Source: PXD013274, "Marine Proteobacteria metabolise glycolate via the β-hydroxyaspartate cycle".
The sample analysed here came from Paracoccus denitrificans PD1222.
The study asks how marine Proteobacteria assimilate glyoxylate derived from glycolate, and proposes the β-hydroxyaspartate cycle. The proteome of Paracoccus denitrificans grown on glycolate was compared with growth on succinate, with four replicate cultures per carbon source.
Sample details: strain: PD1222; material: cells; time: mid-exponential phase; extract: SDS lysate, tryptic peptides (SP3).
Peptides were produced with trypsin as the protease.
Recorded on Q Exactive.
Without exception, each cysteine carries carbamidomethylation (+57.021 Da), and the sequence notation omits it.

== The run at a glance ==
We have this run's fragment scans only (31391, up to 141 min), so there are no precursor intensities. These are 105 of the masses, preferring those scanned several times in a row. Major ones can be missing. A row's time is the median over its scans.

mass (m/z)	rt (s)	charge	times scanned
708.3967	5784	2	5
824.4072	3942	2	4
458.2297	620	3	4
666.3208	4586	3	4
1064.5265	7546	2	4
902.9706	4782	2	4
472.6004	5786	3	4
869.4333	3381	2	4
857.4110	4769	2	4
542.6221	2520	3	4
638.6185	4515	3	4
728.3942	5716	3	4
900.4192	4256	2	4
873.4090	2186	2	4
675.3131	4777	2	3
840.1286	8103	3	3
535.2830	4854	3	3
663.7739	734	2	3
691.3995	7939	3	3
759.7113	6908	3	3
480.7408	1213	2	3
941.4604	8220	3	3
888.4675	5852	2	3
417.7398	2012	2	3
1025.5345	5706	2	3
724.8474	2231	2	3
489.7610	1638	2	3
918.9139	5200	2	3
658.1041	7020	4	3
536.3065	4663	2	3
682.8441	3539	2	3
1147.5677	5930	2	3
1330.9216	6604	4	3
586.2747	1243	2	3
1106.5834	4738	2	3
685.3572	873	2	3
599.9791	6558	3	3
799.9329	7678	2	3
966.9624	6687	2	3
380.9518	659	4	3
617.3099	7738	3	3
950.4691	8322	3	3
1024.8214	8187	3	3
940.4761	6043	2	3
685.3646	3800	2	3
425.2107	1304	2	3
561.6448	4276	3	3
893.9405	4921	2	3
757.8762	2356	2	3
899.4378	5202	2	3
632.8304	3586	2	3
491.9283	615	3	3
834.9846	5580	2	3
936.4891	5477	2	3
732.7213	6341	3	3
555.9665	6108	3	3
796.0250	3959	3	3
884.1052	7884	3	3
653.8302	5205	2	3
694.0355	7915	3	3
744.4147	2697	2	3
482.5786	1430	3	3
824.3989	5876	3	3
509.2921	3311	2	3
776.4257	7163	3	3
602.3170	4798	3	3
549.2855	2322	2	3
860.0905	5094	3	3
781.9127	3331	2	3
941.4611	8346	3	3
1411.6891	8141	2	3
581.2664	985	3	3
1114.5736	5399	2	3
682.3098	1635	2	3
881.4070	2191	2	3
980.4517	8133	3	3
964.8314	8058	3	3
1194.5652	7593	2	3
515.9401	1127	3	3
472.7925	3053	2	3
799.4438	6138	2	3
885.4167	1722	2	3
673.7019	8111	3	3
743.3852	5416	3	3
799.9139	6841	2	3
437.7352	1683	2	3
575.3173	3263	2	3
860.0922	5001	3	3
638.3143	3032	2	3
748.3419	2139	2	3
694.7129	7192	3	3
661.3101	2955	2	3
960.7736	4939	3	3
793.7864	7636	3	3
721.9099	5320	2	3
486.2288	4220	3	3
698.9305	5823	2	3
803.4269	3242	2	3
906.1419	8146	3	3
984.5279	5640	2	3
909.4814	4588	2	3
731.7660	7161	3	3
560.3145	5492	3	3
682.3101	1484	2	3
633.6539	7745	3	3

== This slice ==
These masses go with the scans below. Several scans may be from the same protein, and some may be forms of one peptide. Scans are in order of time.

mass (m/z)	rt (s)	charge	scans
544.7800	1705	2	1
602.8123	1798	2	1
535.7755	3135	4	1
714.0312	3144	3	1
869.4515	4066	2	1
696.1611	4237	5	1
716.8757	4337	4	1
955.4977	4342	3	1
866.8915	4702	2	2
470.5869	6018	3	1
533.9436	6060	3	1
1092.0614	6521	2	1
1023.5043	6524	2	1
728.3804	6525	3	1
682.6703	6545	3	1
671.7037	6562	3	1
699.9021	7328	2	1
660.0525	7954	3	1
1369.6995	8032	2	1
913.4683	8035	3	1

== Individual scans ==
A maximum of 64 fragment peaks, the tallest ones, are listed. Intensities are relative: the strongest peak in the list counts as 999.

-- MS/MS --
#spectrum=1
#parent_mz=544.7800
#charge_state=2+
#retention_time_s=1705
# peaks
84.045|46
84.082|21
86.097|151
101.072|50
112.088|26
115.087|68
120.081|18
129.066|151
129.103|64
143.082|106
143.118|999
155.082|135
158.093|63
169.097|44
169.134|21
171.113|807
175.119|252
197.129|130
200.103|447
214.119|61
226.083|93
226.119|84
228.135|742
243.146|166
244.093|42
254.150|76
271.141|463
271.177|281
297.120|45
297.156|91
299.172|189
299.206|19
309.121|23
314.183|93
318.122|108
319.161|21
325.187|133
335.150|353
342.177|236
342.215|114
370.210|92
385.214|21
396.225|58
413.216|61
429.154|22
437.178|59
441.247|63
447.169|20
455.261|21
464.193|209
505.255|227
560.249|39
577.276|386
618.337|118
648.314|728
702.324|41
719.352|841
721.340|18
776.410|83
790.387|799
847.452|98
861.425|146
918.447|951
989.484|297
Matches:
#1 VAGAAAALECR	99%
Peaks accounted for:
| m/z | ion |
|---|---|
| 84.045 | E-H2O immonium |
| 86.097 | L/I immonium |
| 101.072 | internal AG-CO |
| 112.088 | R-NH3 immonium |
| 115.087 | internal AA-CO |
| 129.066 | internal AG |
| 143.082 | internal AA |
| 143.118 | a(2) |
| 158.093 | y(1)-NH3 |
| 171.113 | b(2) |
| 175.119 | y(1) |
| 200.103 | internal AGA |
| 214.119 | internal AAA |
| 228.135 | b(3) |
| 271.141 | internal AGAA |
| 271.177 | a(4) |
| 299.172 | b(4) |
| 318.122 | y(2)-NH3 |
| 335.150 | y(2) |
| 342.215 | a(5) |
| 370.210 | b(5) |
| 441.247 | b(6) |
| 447.169 | y(3)-NH3 |
| 464.193 | y(3) |
| 560.249 | y(4)-NH3 |
| 577.276 | y(4) |
| 648.314 | y(5) |
| 702.324 | y(6)-NH3 |
| 719.352 | y(6) |
| 790.387 | y(7) |
| 861.425 | y(8) |
| 918.447 | y(9) |
| 989.484 | y(10) |
Probable second peptide in the scan: ENAGTLGAAMR (2+, m/z 545.77): b(2) 244.093, y(5) 505.255, y(6) 618.337, y(8) 776.410, y(9) 847.452

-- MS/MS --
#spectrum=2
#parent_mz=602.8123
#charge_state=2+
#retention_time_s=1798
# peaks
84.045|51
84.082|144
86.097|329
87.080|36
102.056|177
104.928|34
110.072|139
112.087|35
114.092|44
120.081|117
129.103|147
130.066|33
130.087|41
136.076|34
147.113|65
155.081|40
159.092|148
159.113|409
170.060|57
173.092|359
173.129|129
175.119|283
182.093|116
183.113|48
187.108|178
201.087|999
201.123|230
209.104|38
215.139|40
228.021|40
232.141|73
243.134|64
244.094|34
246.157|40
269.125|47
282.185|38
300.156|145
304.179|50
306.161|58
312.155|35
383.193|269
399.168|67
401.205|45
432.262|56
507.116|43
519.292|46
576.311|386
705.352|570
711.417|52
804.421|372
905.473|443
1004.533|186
Matches:
#1 AEVTVEGSSIGR	99%
Peaks accounted for:
| m/z | ion |
|---|---|
| 84.045 | E-H2O immonium |
| 86.097 | L/I immonium |
| 102.056 | E immonium |
| 112.087 | R-NH3 immonium |
| 173.092 | a(2) |
| 173.129 | internal VT-CO |
| 175.119 | y(1) |
| 183.113 | internal VT-H2O |
| 201.087 | b(2) |
| 201.123 | internal VT |
| 232.141 | y(2) |
| 300.156 | b(3) |
| 383.193 | b(4)-H2O |
| 401.205 | b(4) |
| 432.262 | y(4) |
| 519.292 | y(5) |
| 576.311 | y(6) |
| 705.352 | y(7) |
| 804.421 | y(8) |
| 905.473 | y(9) |
| 1004.533 | y(10) |

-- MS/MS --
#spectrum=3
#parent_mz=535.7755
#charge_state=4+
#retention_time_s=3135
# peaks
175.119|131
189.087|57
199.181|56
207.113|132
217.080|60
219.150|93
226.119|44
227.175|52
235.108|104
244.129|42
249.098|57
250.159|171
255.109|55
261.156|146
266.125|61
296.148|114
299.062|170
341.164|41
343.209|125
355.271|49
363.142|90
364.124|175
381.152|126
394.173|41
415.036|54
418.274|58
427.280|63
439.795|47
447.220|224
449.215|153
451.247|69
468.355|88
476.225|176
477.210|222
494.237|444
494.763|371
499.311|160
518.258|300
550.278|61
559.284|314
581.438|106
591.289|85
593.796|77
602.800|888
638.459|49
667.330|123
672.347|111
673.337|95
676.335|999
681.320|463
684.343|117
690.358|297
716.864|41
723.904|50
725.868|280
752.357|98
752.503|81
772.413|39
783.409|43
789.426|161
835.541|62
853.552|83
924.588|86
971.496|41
Matches:
#1 QHDIPVVFSESTVSDRPAR	99%
Peaks accounted for:
| m/z | ion |
|---|---|
| 175.119 | y(1) |
| 189.087 | internal ST |
| 207.113 | internal FS-CO |
| 217.080 | internal SE |
| 235.108 | internal FS |
| 249.098 | b(2)-NH3 |
| 250.159 | y(4)++ |
| 266.125 | b(2) |
| 296.148 | b(5)++ |
| 343.209 | y(3) |
| 363.142 | b(3)-H2O |
| 364.124 | b(3)-NH3 |
| 381.152 | b(3) |
| 451.247 | y(8)++ |
| 476.225 | b(4)-H2O |
| 477.210 | b(4)-NH3 |
| 494.237 | b(4) |
| 494.763 | y(9)++ |
| 499.311 | y(4) |
| 550.278 | y(10)-H2O++ |
| 559.284 | y(10)++ |
| 591.289 | b(5) |
| 593.796 | y(11)-H2O++ |
| 602.800 | y(11)++ |
| 667.330 | y(12)-H2O++ |
| 672.347 | b(6)-H2O |
| 673.337 | b(6)-NH3 |
| 676.335 | y(12)++ |
| 684.343 | y(6)-NH3 |
| 690.358 | b(6) |
| 716.864 | y(13)-H2O++ |
| 725.868 | y(13)++ |
| 783.409 | y(7)-NH3 |
| 789.426 | b(7) |
| 971.496 | y(9)-NH3 |
Probable second peptide in the scan: KLILIGNTAYAGENK (3+, m/z 535.64): y(2) 261.156, b(3) 355.271, y(4) 447.220, b(4) 468.355, y(5) 518.258, b(5) 581.438, b(6) 638.459, y(6) 681.320, y(7) 752.357, b(7) 752.503, b(8) 853.552, b(9) 924.588

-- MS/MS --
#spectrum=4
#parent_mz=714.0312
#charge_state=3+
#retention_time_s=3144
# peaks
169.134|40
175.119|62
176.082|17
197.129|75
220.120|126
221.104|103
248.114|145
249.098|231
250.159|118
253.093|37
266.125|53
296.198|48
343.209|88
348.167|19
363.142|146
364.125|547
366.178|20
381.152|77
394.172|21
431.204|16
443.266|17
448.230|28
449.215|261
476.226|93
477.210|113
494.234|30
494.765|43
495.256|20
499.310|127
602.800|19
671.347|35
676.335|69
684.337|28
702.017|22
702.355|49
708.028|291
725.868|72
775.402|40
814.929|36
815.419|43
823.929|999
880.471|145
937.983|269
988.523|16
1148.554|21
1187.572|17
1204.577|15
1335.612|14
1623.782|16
The same neutral mass as scan 3, in a different charge state and at about the same time. Recurring here: scan 3's y(1), y(3), y(4), y(4)++, y(9)++, y(11)++, y(12)++ and y(13)++.
Matches:
#1 QHDIPVVFSESTVSDRPAR	99%
Peaks accounted for:
| m/z | ion |
|---|---|
| 169.134 | internal PV-CO |
| 175.119 | y(1) |
| 197.129 | internal PV |
| 248.114 | b(2)-H2O |
| 249.098 | b(2)-NH3 |
| 250.159 | y(4)++ |
| 253.093 | internal HD |
| 266.125 | b(2) |
| 296.198 | internal PVV |
| 343.209 | y(3) |
| 363.142 | b(3)-H2O |
| 364.125 | b(3)-NH3 |
| 366.178 | internal HDI |
| 381.152 | b(3) |
| 443.266 | internal PVVF |
| 476.226 | b(4)-H2O |
| 477.210 | b(4)-NH3 |
| 494.234 | b(4) |
| 494.765 | y(9)++ |
| 499.310 | y(4) |
| 602.800 | y(11)++ |
| 671.347 | y(18)+++ |
| 676.335 | y(12)++ |
| 684.337 | y(6)-NH3 |
| 708.028 | precursor-H2O+++ |
| 725.868 | y(13)++ |
| 775.402 | y(14)++ |
| 814.929 | y(15)-H2O++ |
| 815.419 | y(15)-NH3++ |
| 823.929 | y(15)++ |
| 880.471 | y(16)++ |
| 937.983 | y(17)++ |
| 988.523 | y(9) |
| 1187.572 | y(11)-NH3 |

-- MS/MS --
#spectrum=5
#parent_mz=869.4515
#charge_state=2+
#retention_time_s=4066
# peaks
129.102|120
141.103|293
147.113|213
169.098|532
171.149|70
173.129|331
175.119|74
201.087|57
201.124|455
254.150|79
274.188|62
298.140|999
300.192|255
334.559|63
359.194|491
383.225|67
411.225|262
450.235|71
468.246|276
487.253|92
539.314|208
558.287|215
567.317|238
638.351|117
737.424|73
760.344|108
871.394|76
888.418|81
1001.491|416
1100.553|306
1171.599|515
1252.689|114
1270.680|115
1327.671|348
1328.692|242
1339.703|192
Matches:
#1 PAELGVAVLQSDAGAPDK	90%
Peaks accounted for:
| m/z | ion |
|---|---|
| 129.102 | y(1)-H2O |
| 141.103 | a(2) |
| 147.113 | y(1) |
| 169.098 | b(2) |
| 201.087 | internal AE |
| 298.140 | b(3) |
| 359.194 | y(3) |
| 411.225 | b(4) |
| 450.235 | b(5)-H2O |
| 468.246 | b(5) |
| 487.253 | y(5) |
| 558.287 | y(6) |
| 567.317 | b(6) |
| 638.351 | b(7) |
| 737.424 | b(8) |
| 760.344 | y(8) |
| 871.394 | y(9)-NH3 |
| 888.418 | y(9) |
| 1001.491 | y(10) |
| 1100.553 | y(11) |
| 1171.599 | y(12) |
| 1270.680 | y(13) |
| 1327.671 | y(14) |

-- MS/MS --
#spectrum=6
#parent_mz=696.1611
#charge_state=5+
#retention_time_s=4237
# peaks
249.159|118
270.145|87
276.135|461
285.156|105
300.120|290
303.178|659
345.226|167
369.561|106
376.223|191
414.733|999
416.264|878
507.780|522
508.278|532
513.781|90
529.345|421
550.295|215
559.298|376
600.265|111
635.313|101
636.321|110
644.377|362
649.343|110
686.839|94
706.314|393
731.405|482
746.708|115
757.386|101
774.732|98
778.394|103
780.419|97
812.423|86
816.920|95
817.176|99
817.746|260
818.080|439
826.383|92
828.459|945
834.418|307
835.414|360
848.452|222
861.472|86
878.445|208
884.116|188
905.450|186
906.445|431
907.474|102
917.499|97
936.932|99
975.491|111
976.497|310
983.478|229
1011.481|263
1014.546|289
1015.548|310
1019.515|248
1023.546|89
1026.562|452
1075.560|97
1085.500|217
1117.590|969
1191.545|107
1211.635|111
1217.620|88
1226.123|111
Matches:
#1 NVAGDRAEVVSITKPGAEIHNYEPTPSDLIGAR	90%
Peaks accounted for:
| m/z | ion |
|---|---|
| 285.156 | b(3) |
| 300.120 | internal PSD |
| 303.178 | y(3) |
| 414.733 | y(8)++ |
| 416.264 | y(4) |
| 513.781 | y(10)++ |
| 529.345 | y(5) |
| 644.377 | y(6) |
| 731.405 | y(7) |
| 774.732 | b(22)+++ |
| 817.746 | b(23)+++ |
| 818.080 | b(23)+++ isotope |
| 828.459 | y(8) |
| 906.445 | y(16)++ |
| 983.478 | b(28)+++ |
| 1026.562 | y(10) |
| 1211.635 | b(12) |
| 1217.620 | b(23)-NH3++ |
| 1226.123 | b(23)++ |

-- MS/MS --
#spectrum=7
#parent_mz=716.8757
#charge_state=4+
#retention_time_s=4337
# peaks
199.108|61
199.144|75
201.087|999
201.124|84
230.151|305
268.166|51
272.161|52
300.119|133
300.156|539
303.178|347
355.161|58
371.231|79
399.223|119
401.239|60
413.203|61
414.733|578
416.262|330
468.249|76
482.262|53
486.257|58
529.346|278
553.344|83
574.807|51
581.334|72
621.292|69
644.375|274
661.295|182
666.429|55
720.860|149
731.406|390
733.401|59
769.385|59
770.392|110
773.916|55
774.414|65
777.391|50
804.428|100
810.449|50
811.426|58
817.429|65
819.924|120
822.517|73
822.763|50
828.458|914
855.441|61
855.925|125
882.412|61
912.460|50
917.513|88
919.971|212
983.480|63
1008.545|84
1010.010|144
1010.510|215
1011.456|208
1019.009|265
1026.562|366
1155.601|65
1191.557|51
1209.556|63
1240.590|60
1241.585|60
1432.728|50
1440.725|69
Relative to scan 6, this peptide measures about 612.30 Da lighter. Shared peaks include scan 6's y(3), y(4), y(5), y(6), y(7), y(8), y(8)++ and y(10). Shifted by that mass, divided by the ion's charge: that scan's b(23)++ to 919.971 (b(17)++ here).
Matches:
#1 AEVVSITKPGAEIHNYEPTPSDLIGAR	99%
Peaks accounted for:
| m/z | ion |
|---|---|
| 199.108 | internal PT |
| 199.144 | internal VV |
| 201.087 | b(2) |
| 201.124 | internal SI |
| 230.151 | internal TK |
| 272.161 | a(3) |
| 300.119 | internal PSD |
| 300.156 | b(3) |
| 303.178 | y(3) |
| 355.161 | internal PGAE |
| 371.231 | a(4) |
| 399.223 | b(4) |
| 401.239 | internal VSIT |
| 413.203 | internal PSDL |
| 414.733 | y(8)++ |
| 416.262 | y(4) |
| 468.249 | b(5)-H2O |
| 486.257 | b(5) |
| 529.346 | y(5) |
| 581.334 | b(6)-H2O |
| 644.375 | y(6) |
| 731.406 | y(7) |
| 773.916 | b(15)++ |
| 774.414 | b(15)++ isotope |
| 810.449 | y(8)-H2O |
| 811.426 | y(8)-NH3 |
| 822.763 | y(23)+++ |
| 828.458 | y(8) |
| 855.441 | b(16)++ |
| 919.971 | b(17)++ |
| 1008.545 | y(10)-H2O |
| 1010.010 | b(19)-H2O++ |
| 1010.510 | b(19)-NH3++ |
| 1026.562 | y(10) |
| 1155.601 | y(11) |

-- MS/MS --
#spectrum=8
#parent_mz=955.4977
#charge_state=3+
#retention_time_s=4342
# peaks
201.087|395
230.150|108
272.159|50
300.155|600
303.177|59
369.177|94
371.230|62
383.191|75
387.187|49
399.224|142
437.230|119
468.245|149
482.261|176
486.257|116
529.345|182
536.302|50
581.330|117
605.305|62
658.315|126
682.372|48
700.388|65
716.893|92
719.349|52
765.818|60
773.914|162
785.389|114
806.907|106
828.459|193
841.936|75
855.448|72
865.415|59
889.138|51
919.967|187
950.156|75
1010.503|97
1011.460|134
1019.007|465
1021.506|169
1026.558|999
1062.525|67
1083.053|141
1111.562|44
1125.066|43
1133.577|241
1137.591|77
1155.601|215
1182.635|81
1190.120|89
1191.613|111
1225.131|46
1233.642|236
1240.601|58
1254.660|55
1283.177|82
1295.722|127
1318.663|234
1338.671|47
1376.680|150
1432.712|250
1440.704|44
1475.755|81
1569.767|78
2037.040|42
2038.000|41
Same neutral mass as scan 7, in a different charge state and at about the same time. The peaks in common include scan 7's b(15)++, b(16)++, b(17)++, y(3), y(5), y(8), y(10) and y(11).
Matches:
#1 AEVVSITKPGAEIHNYEPTPSDLIGAR	99%
Peaks accounted for:
| m/z | ion |
|---|---|
| 201.087 | b(2) |
| 230.150 | internal TK |
| 272.159 | a(3) |
| 300.155 | b(3) |
| 303.177 | y(3) |
| 371.230 | a(4) |
| 383.191 | internal PTPS |
| 399.224 | b(4) |
| 468.245 | b(5)-H2O |
| 486.257 | b(5) |
| 529.345 | y(5) |
| 581.330 | b(6)-H2O |
| 605.305 | internal PGAEIH |
| 682.372 | b(7)-H2O |
| 700.388 | b(7) |
| 716.893 | b(14)++ |
| 773.914 | b(15)++ |
| 785.389 | y(14)++ |
| 828.459 | y(8) |
| 841.936 | y(15)++ |
| 855.448 | b(16)++ |
| 919.967 | b(17)++ |
| 1010.503 | b(19)-NH3++ |
| 1026.558 | y(10) |
| 1083.053 | y(20)++ |
| 1125.066 | y(21)-NH3++ |
| 1133.577 | y(21)++ |
| 1137.591 | y(11)-H2O |
| 1155.601 | y(11) |
| 1182.635 | b(12) |
| 1190.120 | y(22)++ |
| 1233.642 | y(23)++ |
| 1283.177 | y(24)++ |
| 1295.722 | b(13) |
| 1318.663 | y(12) |
| 1432.712 | y(13) |
| 1569.767 | y(14) |
| 2037.040 | b(19) |
Probable second peptide in the scan: IWHVSNLYQIPEQER (2+, m/z 956.49): b(3) 437.230, b(4) 536.302, y(5) 658.315, y(8) 1062.525, b(10) 1254.660, y(11) 1376.680, y(12) 1475.755

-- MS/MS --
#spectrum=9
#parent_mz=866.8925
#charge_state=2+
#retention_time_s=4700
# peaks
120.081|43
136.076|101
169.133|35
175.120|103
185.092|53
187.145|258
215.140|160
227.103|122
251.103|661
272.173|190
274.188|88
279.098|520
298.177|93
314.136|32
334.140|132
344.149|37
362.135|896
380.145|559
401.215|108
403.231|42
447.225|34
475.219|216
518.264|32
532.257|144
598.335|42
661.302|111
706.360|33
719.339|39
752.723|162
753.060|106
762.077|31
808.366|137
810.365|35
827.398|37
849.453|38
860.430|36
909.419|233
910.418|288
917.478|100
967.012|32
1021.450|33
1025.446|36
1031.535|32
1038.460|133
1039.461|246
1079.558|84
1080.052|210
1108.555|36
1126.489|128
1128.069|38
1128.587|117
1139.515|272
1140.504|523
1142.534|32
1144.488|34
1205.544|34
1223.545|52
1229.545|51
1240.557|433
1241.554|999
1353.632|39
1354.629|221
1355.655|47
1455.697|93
Matches:
#1 DYTITTETFEMERP	99%
Peaks accounted for:
| m/z | ion |
|---|---|
| 120.081 | F immonium |
| 136.076 | Y immonium |
| 187.145 | internal TI-CO |
| 215.140 | internal TI |
| 251.103 | a(2) |
| 272.173 | y(2) |
| 279.098 | b(2) |
| 362.135 | b(3)-H2O |
| 380.145 | b(3) |
| 401.215 | y(3) |
| 475.219 | b(4)-H2O |
| 532.257 | y(4) |
| 661.302 | y(5) |
| 719.339 | y(12)-NH3++ |
| 808.366 | y(6) |
| 909.419 | y(7) |
| 1038.460 | y(8) |
| 1139.515 | y(9) |
| 1223.545 | y(10)-NH3 |
| 1240.557 | y(10) |
| 1353.632 | y(11) |

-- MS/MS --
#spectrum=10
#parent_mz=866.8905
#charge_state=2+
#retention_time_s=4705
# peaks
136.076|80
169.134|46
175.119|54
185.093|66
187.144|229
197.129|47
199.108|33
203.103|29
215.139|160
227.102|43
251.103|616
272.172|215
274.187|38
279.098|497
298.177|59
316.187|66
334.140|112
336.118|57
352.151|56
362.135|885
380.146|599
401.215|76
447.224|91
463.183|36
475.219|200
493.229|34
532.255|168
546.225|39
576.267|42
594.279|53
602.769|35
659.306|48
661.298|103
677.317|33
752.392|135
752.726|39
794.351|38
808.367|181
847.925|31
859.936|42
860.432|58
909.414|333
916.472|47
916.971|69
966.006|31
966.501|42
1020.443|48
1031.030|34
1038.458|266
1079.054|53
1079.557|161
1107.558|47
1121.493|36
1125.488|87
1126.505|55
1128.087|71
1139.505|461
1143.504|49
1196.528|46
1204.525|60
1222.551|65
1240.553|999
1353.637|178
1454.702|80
Same precursor as scan 9 and at about the same time. The peaks in common include scan 9's y(4), y(5), y(6), y(7), y(8), y(9), y(10) and y(11).
Matches:
#1 DYTITTETFEMERP	99%
Peaks accounted for:
| m/z | ion |
|---|---|
| 136.076 | Y immonium |
| 185.093 | internal TT-H2O |
| 187.144 | internal TI-CO |
| 197.129 | internal TI-H2O |
| 203.103 | internal TT |
| 215.139 | internal TI |
| 251.103 | a(2) |
| 272.172 | y(2) |
| 279.098 | b(2) |
| 298.177 | internal TIT-H2O |
| 316.187 | internal TIT |
| 352.151 | a(3) |
| 362.135 | b(3)-H2O |
| 380.146 | b(3) |
| 401.215 | y(3) |
| 475.219 | b(4)-H2O |
| 493.229 | b(4) |
| 532.255 | y(4) |
| 576.267 | b(5)-H2O |
| 594.279 | b(5) |
| 661.298 | y(5) |
| 677.317 | y(11)++ |
| 808.367 | y(6) |
| 909.414 | y(7) |
| 1020.443 | y(8)-H2O |
| 1038.458 | y(8) |
| 1121.493 | y(9)-H2O |
| 1139.505 | y(9) |
| 1222.551 | y(10)-H2O |
| 1240.553 | y(10) |
| 1353.637 | y(11) |

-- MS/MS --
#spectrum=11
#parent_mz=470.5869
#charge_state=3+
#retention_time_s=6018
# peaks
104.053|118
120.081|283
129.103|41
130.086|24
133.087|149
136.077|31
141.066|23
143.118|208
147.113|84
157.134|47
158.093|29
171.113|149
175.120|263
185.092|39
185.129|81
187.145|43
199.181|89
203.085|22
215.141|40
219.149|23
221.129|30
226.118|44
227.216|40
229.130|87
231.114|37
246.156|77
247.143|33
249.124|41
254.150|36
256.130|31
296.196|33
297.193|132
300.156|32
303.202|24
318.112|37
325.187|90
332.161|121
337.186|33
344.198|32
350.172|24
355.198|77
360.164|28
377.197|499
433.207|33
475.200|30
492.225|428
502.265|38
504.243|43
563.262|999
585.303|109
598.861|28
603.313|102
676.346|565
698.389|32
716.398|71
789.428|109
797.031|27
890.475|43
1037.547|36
Matches:
#1 VATTFTIIADMAR	99%
Peaks accounted for:
| m/z | ion |
|---|---|
| 104.053 | M immonium |
| 120.081 | F immonium |
| 143.118 | a(2) |
| 157.134 | internal IA-CO |
| 158.093 | y(1)-NH3 |
| 171.113 | b(2) |
| 175.120 | y(1) |
| 185.129 | internal IA |
| 187.145 | internal TI-CO |
| 203.085 | internal MA |
| 215.141 | internal TI |
| 221.129 | internal TF-CO |
| 229.130 | y(2)-NH3 |
| 231.114 | internal TF-H2O |
| 246.156 | y(2) |
| 249.124 | internal TF |
| 254.150 | b(3)-H2O |
| 300.156 | internal IAD |
| 318.112 | internal ADM |
| 332.161 | internal TTF-H2O |
| 350.172 | internal TTF |
| 355.198 | b(4)-H2O |
| 377.197 | y(3) |
| 475.200 | y(4)-NH3 |
| 492.225 | y(4) |
| 502.265 | b(5)-H2O |
| 563.262 | y(5) |
| 603.313 | b(6)-H2O |
| 676.346 | y(6) |
| 716.398 | b(7)-H2O |
| 789.428 | y(7) |
| 890.475 | y(8) |
| 1037.547 | y(9) |

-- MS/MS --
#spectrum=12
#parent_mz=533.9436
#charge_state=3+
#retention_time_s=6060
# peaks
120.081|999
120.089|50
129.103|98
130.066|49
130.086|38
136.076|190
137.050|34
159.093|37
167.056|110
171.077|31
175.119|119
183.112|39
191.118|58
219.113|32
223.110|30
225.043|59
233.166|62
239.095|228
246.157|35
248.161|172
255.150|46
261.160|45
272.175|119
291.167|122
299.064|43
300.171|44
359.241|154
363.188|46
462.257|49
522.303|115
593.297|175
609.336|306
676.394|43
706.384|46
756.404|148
Matches:
#1 WLVTSEGAFSYLAR	99%
Peaks accounted for:
| m/z | ion |
|---|---|
| 120.081 | F immonium |
| 136.076 | Y immonium |
| 159.093 | W immonium |
| 175.119 | y(1) |
| 191.118 | internal AF-CO |
| 219.113 | internal AF |
| 246.157 | y(2) |
| 272.175 | a(2) |
| 300.171 | b(2) |
| 359.241 | y(3) |
| 522.303 | y(4) |
| 609.336 | y(5) |
| 756.404 | y(6) |

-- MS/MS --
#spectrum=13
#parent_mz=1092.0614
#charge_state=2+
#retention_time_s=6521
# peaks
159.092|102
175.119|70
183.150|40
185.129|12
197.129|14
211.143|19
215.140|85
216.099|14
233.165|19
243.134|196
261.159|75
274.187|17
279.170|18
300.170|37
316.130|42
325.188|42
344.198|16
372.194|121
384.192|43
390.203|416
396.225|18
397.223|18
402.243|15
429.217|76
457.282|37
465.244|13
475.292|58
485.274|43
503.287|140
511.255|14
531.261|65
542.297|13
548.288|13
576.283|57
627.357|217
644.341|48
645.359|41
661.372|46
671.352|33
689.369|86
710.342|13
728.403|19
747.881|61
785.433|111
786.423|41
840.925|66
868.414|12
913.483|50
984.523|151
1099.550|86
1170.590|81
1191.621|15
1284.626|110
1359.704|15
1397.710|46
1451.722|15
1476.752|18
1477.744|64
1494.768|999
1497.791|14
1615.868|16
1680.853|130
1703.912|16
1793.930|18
Matches:
#1 ELFLWPINADAQGTPQQVR	99%
Peaks accounted for:
| m/z | ion |
|---|---|
| 159.092 | W immonium |
| 175.119 | y(1) |
| 183.150 | internal PI-CO |
| 211.143 | internal PI |
| 215.140 | a(2) |
| 233.165 | internal LF-CO |
| 243.134 | b(2) |
| 261.159 | internal LF |
| 274.187 | y(2) |
| 300.170 | internal LW |
| 325.188 | internal PIN |
| 372.194 | b(3)-H2O |
| 390.203 | b(3) |
| 396.225 | internal PINA |
| 397.223 | internal LWP |
| 402.243 | y(3) |
| 475.292 | a(4) |
| 485.274 | b(4)-H2O |
| 503.287 | b(4) |
| 511.255 | internal PINAD |
| 627.357 | y(5) |
| 661.372 | a(5) |
| 671.352 | b(5)-H2O |
| 689.369 | b(5) |
| 728.403 | y(6) |
| 747.881 | y(14)++ |
| 785.433 | y(7) |
| 786.423 | b(6) |
| 840.925 | y(15)++ |
| 913.483 | y(8) |
| 984.523 | y(9) |
| 1099.550 | y(10) |
| 1170.590 | y(11) |
| 1284.626 | y(12) |
| 1397.710 | y(13) |
| 1476.752 | y(14)-H2O |
| 1477.744 | y(14)-NH3 |
| 1494.768 | y(14) |
| 1680.853 | y(15) |
| 1793.930 | y(16) |

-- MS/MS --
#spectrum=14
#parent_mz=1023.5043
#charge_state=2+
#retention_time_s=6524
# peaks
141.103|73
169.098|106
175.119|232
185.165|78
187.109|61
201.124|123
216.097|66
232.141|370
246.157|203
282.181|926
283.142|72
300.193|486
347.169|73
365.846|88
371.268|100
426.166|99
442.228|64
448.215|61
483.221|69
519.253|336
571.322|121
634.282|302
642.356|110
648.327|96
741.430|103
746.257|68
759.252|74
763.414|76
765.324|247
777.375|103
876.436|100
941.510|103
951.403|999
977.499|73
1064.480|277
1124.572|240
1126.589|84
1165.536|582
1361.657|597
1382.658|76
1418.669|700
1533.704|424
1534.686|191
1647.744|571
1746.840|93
Matches:
#1 VSLVNDGPVTIWMDSADRA	99%
Peaks accounted for:
| m/z | ion |
|---|---|
| 169.098 | b(2)-H2O |
| 187.109 | b(2) |
| 201.124 | internal SL |
| 246.157 | y(2) |
| 282.181 | b(3)-H2O |
| 300.193 | b(3) |
| 442.228 | internal LVND |
| 519.253 | y(5) |
| 634.282 | y(6) |
| 765.324 | y(7) |
| 951.403 | y(8) |
| 1064.480 | y(9) |
| 1165.536 | y(10) |
| 1361.657 | y(12) |
| 1418.669 | y(13) |
| 1533.704 | y(14) |
| 1647.744 | y(15) |

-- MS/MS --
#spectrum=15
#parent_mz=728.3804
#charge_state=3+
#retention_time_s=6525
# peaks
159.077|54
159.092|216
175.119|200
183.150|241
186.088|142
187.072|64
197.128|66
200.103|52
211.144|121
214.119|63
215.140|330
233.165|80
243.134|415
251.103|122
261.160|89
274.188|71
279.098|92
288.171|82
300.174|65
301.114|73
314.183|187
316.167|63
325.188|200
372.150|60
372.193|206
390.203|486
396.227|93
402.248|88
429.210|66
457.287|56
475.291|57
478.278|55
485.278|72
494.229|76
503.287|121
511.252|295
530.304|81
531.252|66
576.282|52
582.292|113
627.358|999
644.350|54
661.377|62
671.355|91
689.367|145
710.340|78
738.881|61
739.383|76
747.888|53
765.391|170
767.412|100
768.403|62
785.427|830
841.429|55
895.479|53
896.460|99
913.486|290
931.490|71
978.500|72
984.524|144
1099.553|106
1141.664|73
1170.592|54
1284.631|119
The same neutral mass as scan 13, in a different charge state and at about the same time. Recurring here: scan 13's y(5), y(7), y(8), y(9), y(10), y(11), y(12) and y(14)++.
Matches:
#1 ELFLWPINADAQGTPQQVR	99%
Peaks accounted for:
| m/z | ion |
|---|---|
| 159.077 | internal GT |
| 159.092 | W immonium |
| 175.119 | y(1) |
| 183.150 | internal PI-CO |
| 186.088 | internal NA |
| 187.072 | internal AD |
| 200.103 | internal AQ |
| 211.144 | internal PI |
| 215.140 | a(2) |
| 233.165 | internal LF-CO |
| 243.134 | b(2) |
| 261.160 | internal LF |
| 274.188 | y(2) |
| 301.114 | internal NAD |
| 314.183 | y(5)++ |
| 325.188 | internal PIN |
| 372.150 | internal NADA |
| 372.193 | b(3)-H2O |
| 390.203 | b(3) |
| 396.227 | internal PINA |
| 402.248 | y(3) |
| 475.291 | a(4) |
| 485.278 | b(4)-H2O |
| 503.287 | b(4) |
| 511.252 | internal PINAD |
| 530.304 | y(4) |
| 582.292 | internal PINADA |
| 627.358 | y(5) |
| 671.355 | b(5)-H2O |
| 689.367 | b(5) |
| 738.881 | y(14)-H2O++ |
| 739.383 | y(14)-H2O++ isotope |
| 747.888 | y(14)++ |
| 767.412 | y(7)-H2O |
| 768.403 | b(6)-H2O |
| 785.427 | y(7) |
| 895.479 | y(8)-H2O |
| 896.460 | y(8)-NH3 |
| 913.486 | y(8) |
| 984.524 | y(9) |
| 1099.553 | y(10) |
| 1170.592 | y(11) |
| 1284.631 | y(12) |

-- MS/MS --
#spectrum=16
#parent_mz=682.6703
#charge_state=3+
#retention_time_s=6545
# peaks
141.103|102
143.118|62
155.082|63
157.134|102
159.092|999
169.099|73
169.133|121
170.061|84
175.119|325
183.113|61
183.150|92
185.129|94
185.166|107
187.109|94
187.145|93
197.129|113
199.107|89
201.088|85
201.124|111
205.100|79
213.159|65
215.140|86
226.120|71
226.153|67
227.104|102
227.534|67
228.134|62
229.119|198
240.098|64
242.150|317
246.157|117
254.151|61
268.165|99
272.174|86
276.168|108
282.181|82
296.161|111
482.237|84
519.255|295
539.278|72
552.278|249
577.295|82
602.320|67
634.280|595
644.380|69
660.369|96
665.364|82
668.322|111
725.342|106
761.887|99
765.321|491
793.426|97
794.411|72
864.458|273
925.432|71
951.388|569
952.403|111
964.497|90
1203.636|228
Same neutral mass as scan 14, in a different charge state and at about the same time. The peaks in common include that scan's b(2), y(2), y(5), y(6) and y(7).
Matches:
#1 VSLVNDGPVTIWMDSADRA	90%
Peaks accounted for:
| m/z | ion |
|---|---|
| 155.082 | internal GP |
| 159.092 | W immonium |
| 169.099 | b(2)-H2O |
| 169.133 | internal PV-CO |
| 183.113 | internal SL-H2O |
| 185.166 | internal LV-CO |
| 187.109 | b(2) |
| 187.145 | internal TI-CO |
| 197.129 | internal PV |
| 201.124 | internal SL |
| 213.159 | internal LV |
| 215.140 | internal TI |
| 246.157 | y(2) |
| 254.151 | internal GPV |
| 282.181 | b(3)-H2O |
| 519.255 | y(5) |
| 634.280 | y(6) |
| 668.322 | b(7)-NH3 |
| 765.321 | y(7) |
| 864.458 | b(9)-NH3 |
Probable second peptide in the scan: GAIVTSVSEPEIAQIFETR (3+, m/z 683.03): y(1) 175.119, b(3) 242.150, y(2) 276.168, y(4) 552.278, y(5) 665.364, y(6) 793.426, y(10) 1203.636

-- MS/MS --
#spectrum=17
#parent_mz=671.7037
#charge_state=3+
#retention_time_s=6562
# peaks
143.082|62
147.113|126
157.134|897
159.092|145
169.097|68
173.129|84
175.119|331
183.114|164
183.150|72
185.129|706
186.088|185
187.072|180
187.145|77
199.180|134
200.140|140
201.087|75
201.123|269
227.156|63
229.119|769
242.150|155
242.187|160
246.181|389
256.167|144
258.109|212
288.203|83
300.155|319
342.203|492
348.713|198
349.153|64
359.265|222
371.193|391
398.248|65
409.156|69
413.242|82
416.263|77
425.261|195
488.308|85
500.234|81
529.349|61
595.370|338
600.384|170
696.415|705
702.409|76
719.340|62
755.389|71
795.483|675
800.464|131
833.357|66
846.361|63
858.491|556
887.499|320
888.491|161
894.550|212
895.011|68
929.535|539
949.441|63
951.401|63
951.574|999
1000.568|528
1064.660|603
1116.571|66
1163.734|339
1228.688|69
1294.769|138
Matches:
#1 LAGEANYMVLGVVTGIHLR	99%
Peaks accounted for:
| m/z | ion |
|---|---|
| 157.134 | a(2) |
| 173.129 | internal VT-CO |
| 175.119 | y(1) |
| 183.114 | internal VT-H2O |
| 185.129 | b(2) |
| 186.088 | internal AN |
| 187.072 | internal GE |
| 201.087 | internal EA |
| 201.123 | internal VT |
| 242.150 | b(3) |
| 256.167 | internal GVV |
| 258.109 | internal AGE |
| 288.203 | y(2) |
| 348.713 | y(6)++ |
| 349.153 | internal ANY |
| 371.193 | b(4) |
| 398.248 | y(7)++ |
| 409.156 | internal NYM |
| 425.261 | y(3) |
| 595.370 | y(5) |
| 696.415 | y(6) |
| 719.340 | b(7) |
| 795.483 | y(7) |
| 833.357 | b(8)-NH3 |
| 894.550 | y(8) |
| 949.441 | b(9) |
| 951.574 | y(9) |
| 1064.660 | y(10) |
| 1163.734 | y(11) |
| 1294.769 | y(12) |
Probable second peptide in the scan: LDLAAGVDVEIKV (2+, m/z 671.39): b(2) 229.119, y(2) 246.181, b(3) 342.203, y(3) 359.265, b(4) 413.242, y(4) 488.308, y(6) 702.409, b(8) 755.389, y(8) 858.491, y(9) 929.535, y(10) 1000.568

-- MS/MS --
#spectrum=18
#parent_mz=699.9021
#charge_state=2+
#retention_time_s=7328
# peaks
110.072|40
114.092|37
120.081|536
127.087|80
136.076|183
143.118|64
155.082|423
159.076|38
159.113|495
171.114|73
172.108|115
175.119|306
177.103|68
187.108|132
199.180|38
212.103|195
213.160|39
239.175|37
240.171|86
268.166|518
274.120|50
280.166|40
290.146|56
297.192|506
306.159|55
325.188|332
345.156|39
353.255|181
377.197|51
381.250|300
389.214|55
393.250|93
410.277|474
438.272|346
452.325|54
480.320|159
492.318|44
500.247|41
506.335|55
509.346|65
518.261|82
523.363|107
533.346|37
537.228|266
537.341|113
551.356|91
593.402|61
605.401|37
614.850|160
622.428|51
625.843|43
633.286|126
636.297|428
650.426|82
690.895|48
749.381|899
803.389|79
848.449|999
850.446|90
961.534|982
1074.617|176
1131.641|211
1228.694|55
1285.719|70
Matches:
#1 IGPGLLVLVCAMR	99%
Peaks accounted for:
| m/z | ion |
|---|---|
| 127.087 | internal GP-CO |
| 143.118 | a(2) |
| 155.082 | internal GP |
| 171.114 | b(2) |
| 175.119 | y(1) |
| 212.103 | internal GPG |
| 213.160 | internal LV |
| 240.171 | a(3) |
| 268.166 | b(3) |
| 297.192 | a(4) |
| 306.159 | y(2) |
| 325.188 | b(4) |
| 377.197 | y(3) |
| 381.250 | internal PGLL |
| 410.277 | a(5) |
| 438.272 | b(5) |
| 480.320 | internal PGLLV |
| 523.363 | a(6) |
| 533.346 | b(6)-H2O |
| 537.228 | y(4) |
| 551.356 | b(6) |
| 593.402 | internal PGLLVL |
| 614.850 | y(11)++ |
| 622.428 | a(7) |
| 636.297 | y(5) |
| 650.426 | b(7) |
| 690.895 | precursor-H2O++ |
| 749.381 | y(6) |
| 848.449 | y(7) |
| 961.534 | y(8) |
| 1074.617 | y(9) |
| 1131.641 | y(10) |
| 1228.694 | y(11) |
| 1285.719 | y(12) |

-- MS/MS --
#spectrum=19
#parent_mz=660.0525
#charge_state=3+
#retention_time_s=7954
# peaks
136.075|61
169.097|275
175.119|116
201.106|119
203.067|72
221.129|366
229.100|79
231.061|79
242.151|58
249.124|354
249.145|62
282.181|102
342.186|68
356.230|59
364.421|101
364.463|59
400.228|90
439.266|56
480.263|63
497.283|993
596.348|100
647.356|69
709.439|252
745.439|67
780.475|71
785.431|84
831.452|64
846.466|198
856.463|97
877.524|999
Matches:
#1 TFLTAALAGLAAPAIVPGPAR	90%
Peaks accounted for:
| m/z | ion |
|---|---|
| 169.097 | internal AP |
| 175.119 | y(1) |
| 221.129 | a(2) |
| 242.151 | internal LAG |
| 249.124 | b(2) |
| 249.145 | y(5)++ |
| 282.181 | internal PAI |
| 400.228 | y(4) |
| 439.266 | y(9)++ |
| 480.263 | y(5)-NH3 |
| 497.283 | y(5) |
| 596.348 | y(6) |
| 709.439 | y(7) |
| 780.475 | y(8) |
| 846.466 | b(9) |
| 877.524 | y(9) |

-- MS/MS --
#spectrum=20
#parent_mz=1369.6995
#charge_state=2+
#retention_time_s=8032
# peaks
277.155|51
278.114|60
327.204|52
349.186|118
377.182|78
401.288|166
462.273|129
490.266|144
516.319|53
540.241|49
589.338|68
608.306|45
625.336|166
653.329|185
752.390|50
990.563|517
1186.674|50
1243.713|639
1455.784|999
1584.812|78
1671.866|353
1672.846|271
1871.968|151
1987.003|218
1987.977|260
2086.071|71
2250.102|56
Matches:
#1 YGGVLYVDSLSEPDGPVPTYLDLLR	99%
Peaks accounted for:
| m/z | ion |
|---|---|
| 277.155 | internal LY |
| 278.114 | b(3) |
| 327.204 | internal GGVL |
| 349.186 | a(4) |
| 377.182 | b(4) |
| 401.288 | y(3) |
| 462.273 | a(5) |
| 490.266 | b(5) |
| 516.319 | y(4) |
| 625.336 | a(6) |
| 653.329 | b(6) |
| 752.390 | b(7) |
| 990.563 | y(8) |
| 1186.674 | y(10) |
| 1243.713 | y(11) |
| 1455.784 | y(13) |
| 1584.812 | y(14) |
| 1671.866 | y(15) |
| 1871.968 | y(17) |
| 1987.003 | y(18) |
| 2086.071 | y(19) |

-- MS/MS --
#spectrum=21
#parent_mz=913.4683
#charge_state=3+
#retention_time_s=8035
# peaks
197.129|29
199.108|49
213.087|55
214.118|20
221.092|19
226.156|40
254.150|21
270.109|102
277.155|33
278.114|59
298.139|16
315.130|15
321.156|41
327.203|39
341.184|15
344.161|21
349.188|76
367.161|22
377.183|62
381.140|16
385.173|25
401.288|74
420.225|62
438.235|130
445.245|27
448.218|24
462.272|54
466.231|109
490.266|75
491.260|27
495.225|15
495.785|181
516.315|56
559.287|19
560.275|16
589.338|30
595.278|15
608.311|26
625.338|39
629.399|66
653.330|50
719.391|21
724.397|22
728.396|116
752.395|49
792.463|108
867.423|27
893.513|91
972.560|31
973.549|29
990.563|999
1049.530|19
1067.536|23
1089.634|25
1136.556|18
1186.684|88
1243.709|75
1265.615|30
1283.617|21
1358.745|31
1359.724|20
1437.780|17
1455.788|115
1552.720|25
The same neutral mass as scan 20, at another charge and at about the same time. The peaks in common include scan 20's b(6), b(7), y(3), y(4), y(8), y(10), y(11) and y(13).
Matches:
#1 YGGVLYVDSLSEPDGPVPTYLDLLR	99%
Peaks accounted for:
| m/z | ion |
|---|---|
| 197.129 | internal PV |
| 199.108 | internal PT |
| 213.087 | internal PD |
| 214.118 | internal GGV |
| 221.092 | b(2) |
| 254.150 | internal GPV |
| 270.109 | internal PDG |
| 277.155 | internal LY |
| 278.114 | b(3) |
| 327.203 | internal GGVL |
| 349.188 | a(4) |
| 367.161 | internal PDGP |
| 377.183 | b(4) |
| 401.288 | y(3) |
| 462.272 | a(5) |
| 466.231 | internal PDGPV |
| 490.266 | b(5) |
| 495.785 | y(8)++ |
| 516.315 | y(4) |
| 625.338 | a(6) |
| 629.399 | y(5) |
| 653.330 | b(6) |
| 719.391 | y(13)-H2O++ |
| 728.396 | y(13)++ |
| 752.395 | b(7) |
| 792.463 | y(6) |
| 867.423 | b(8) |
| 893.513 | y(7) |
| 972.560 | y(8)-H2O |
| 990.563 | y(8) |
| 1049.530 | b(10)-H2O |
| 1067.536 | b(10) |
| 1089.634 | y(9) |
| 1136.556 | b(11)-H2O |
| 1186.684 | y(10) |
| 1243.709 | y(11) |
| 1265.615 | b(12)-H2O |
| 1283.617 | b(12) |
| 1358.745 | y(12) |
| 1437.780 | y(13)-H2O |
| 1455.788 | y(13) |
| 1552.720 | b(15) |

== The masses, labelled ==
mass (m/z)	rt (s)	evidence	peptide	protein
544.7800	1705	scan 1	VAGAAAALECR	Flavin reductase like domain-containing protein (A1B844)
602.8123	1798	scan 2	AEVTVEGSSIGR	dtd
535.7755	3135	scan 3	QHDIPVVFSESTVSDRPAR	Periplasmic solute binding protein (A1B1H0)
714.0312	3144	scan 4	QHDIPVVFSESTVSDRPAR	Periplasmic solute binding protein (A1B1H0)
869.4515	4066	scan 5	PAELGVAVLQSDAGAPDK	-
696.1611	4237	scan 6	NVAGDRAEVVSITKPGAEIHNYEPTPSDLIGAR	Periplasmic solute binding protein (A1B1H0)
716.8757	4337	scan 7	AEVVSITKPGAEIHNYEPTPSDLIGAR	Periplasmic solute binding protein (A1B1H0)
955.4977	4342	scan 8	AEVVSITKPGAEIHNYEPTPSDLIGAR	Periplasmic solute binding protein (A1B1H0)
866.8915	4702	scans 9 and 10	DYTITTETFEMERP	Flavin reductase like domain-containing protein (A1B844)
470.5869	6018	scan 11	VATTFTIIADMAR	Periplasmic solute binding protein (A1B1H0)
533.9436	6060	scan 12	WLVTSEGAFSYLAR	Periplasmic solute binding protein (A1B1H0)
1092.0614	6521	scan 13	ELFLWPINADAQGTPQQVR	Periplasmic solute binding protein (A1B1H0)
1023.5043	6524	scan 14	VSLVNDGPVTIWMDSADRA	dtd
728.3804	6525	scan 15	ELFLWPINADAQGTPQQVR	Periplasmic solute binding protein (A1B1H0)
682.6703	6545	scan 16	VSLVNDGPVTIWMDSADRA	dtd
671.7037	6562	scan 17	LAGEANYMVLGVVTGIHLR	Flavin reductase like domain-containing protein (A1B844)
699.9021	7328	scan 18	IGPGLLVLVCAMR	dtd
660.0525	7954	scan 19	TFLTAALAGLAAPAIVPGPAR	Periplasmic solute binding protein (A1B1H0)
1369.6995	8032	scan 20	YGGVLYVDSLSEPDGPVPTYLDLLR	Periplasmic solute binding protein (A1B1H0)
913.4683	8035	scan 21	YGGVLYVDSLSEPDGPVPTYLDLLR	Periplasmic solute binding protein (A1B1H0)

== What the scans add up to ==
- Scans 1, 9, 10 and 17: 3 peptides of Flavin reductase like domain-containing protein (Pden_3621, A1B844). These scans cover residues 148-158, 165-183 and 207-220 of its 220 residues.
- Scans 2, 14, 16 and 18: 3 peptides of D-aminoacyl-tRNA deacylase (dtd, A1B2U5). These scans cover residues 11-35 and 131-149 of its 149 residues.
- Scans 3, 4, 6, 7, 8, 11, 12, 13, 15, 19, 20 and 21: 8 peptides of Periplasmic solute binding protein (Pden_1259, A1B1H0). These scans cover residues 5-25, 33-78, 191-204, 210-228, 236-254 and 264-288 of its 301 residues.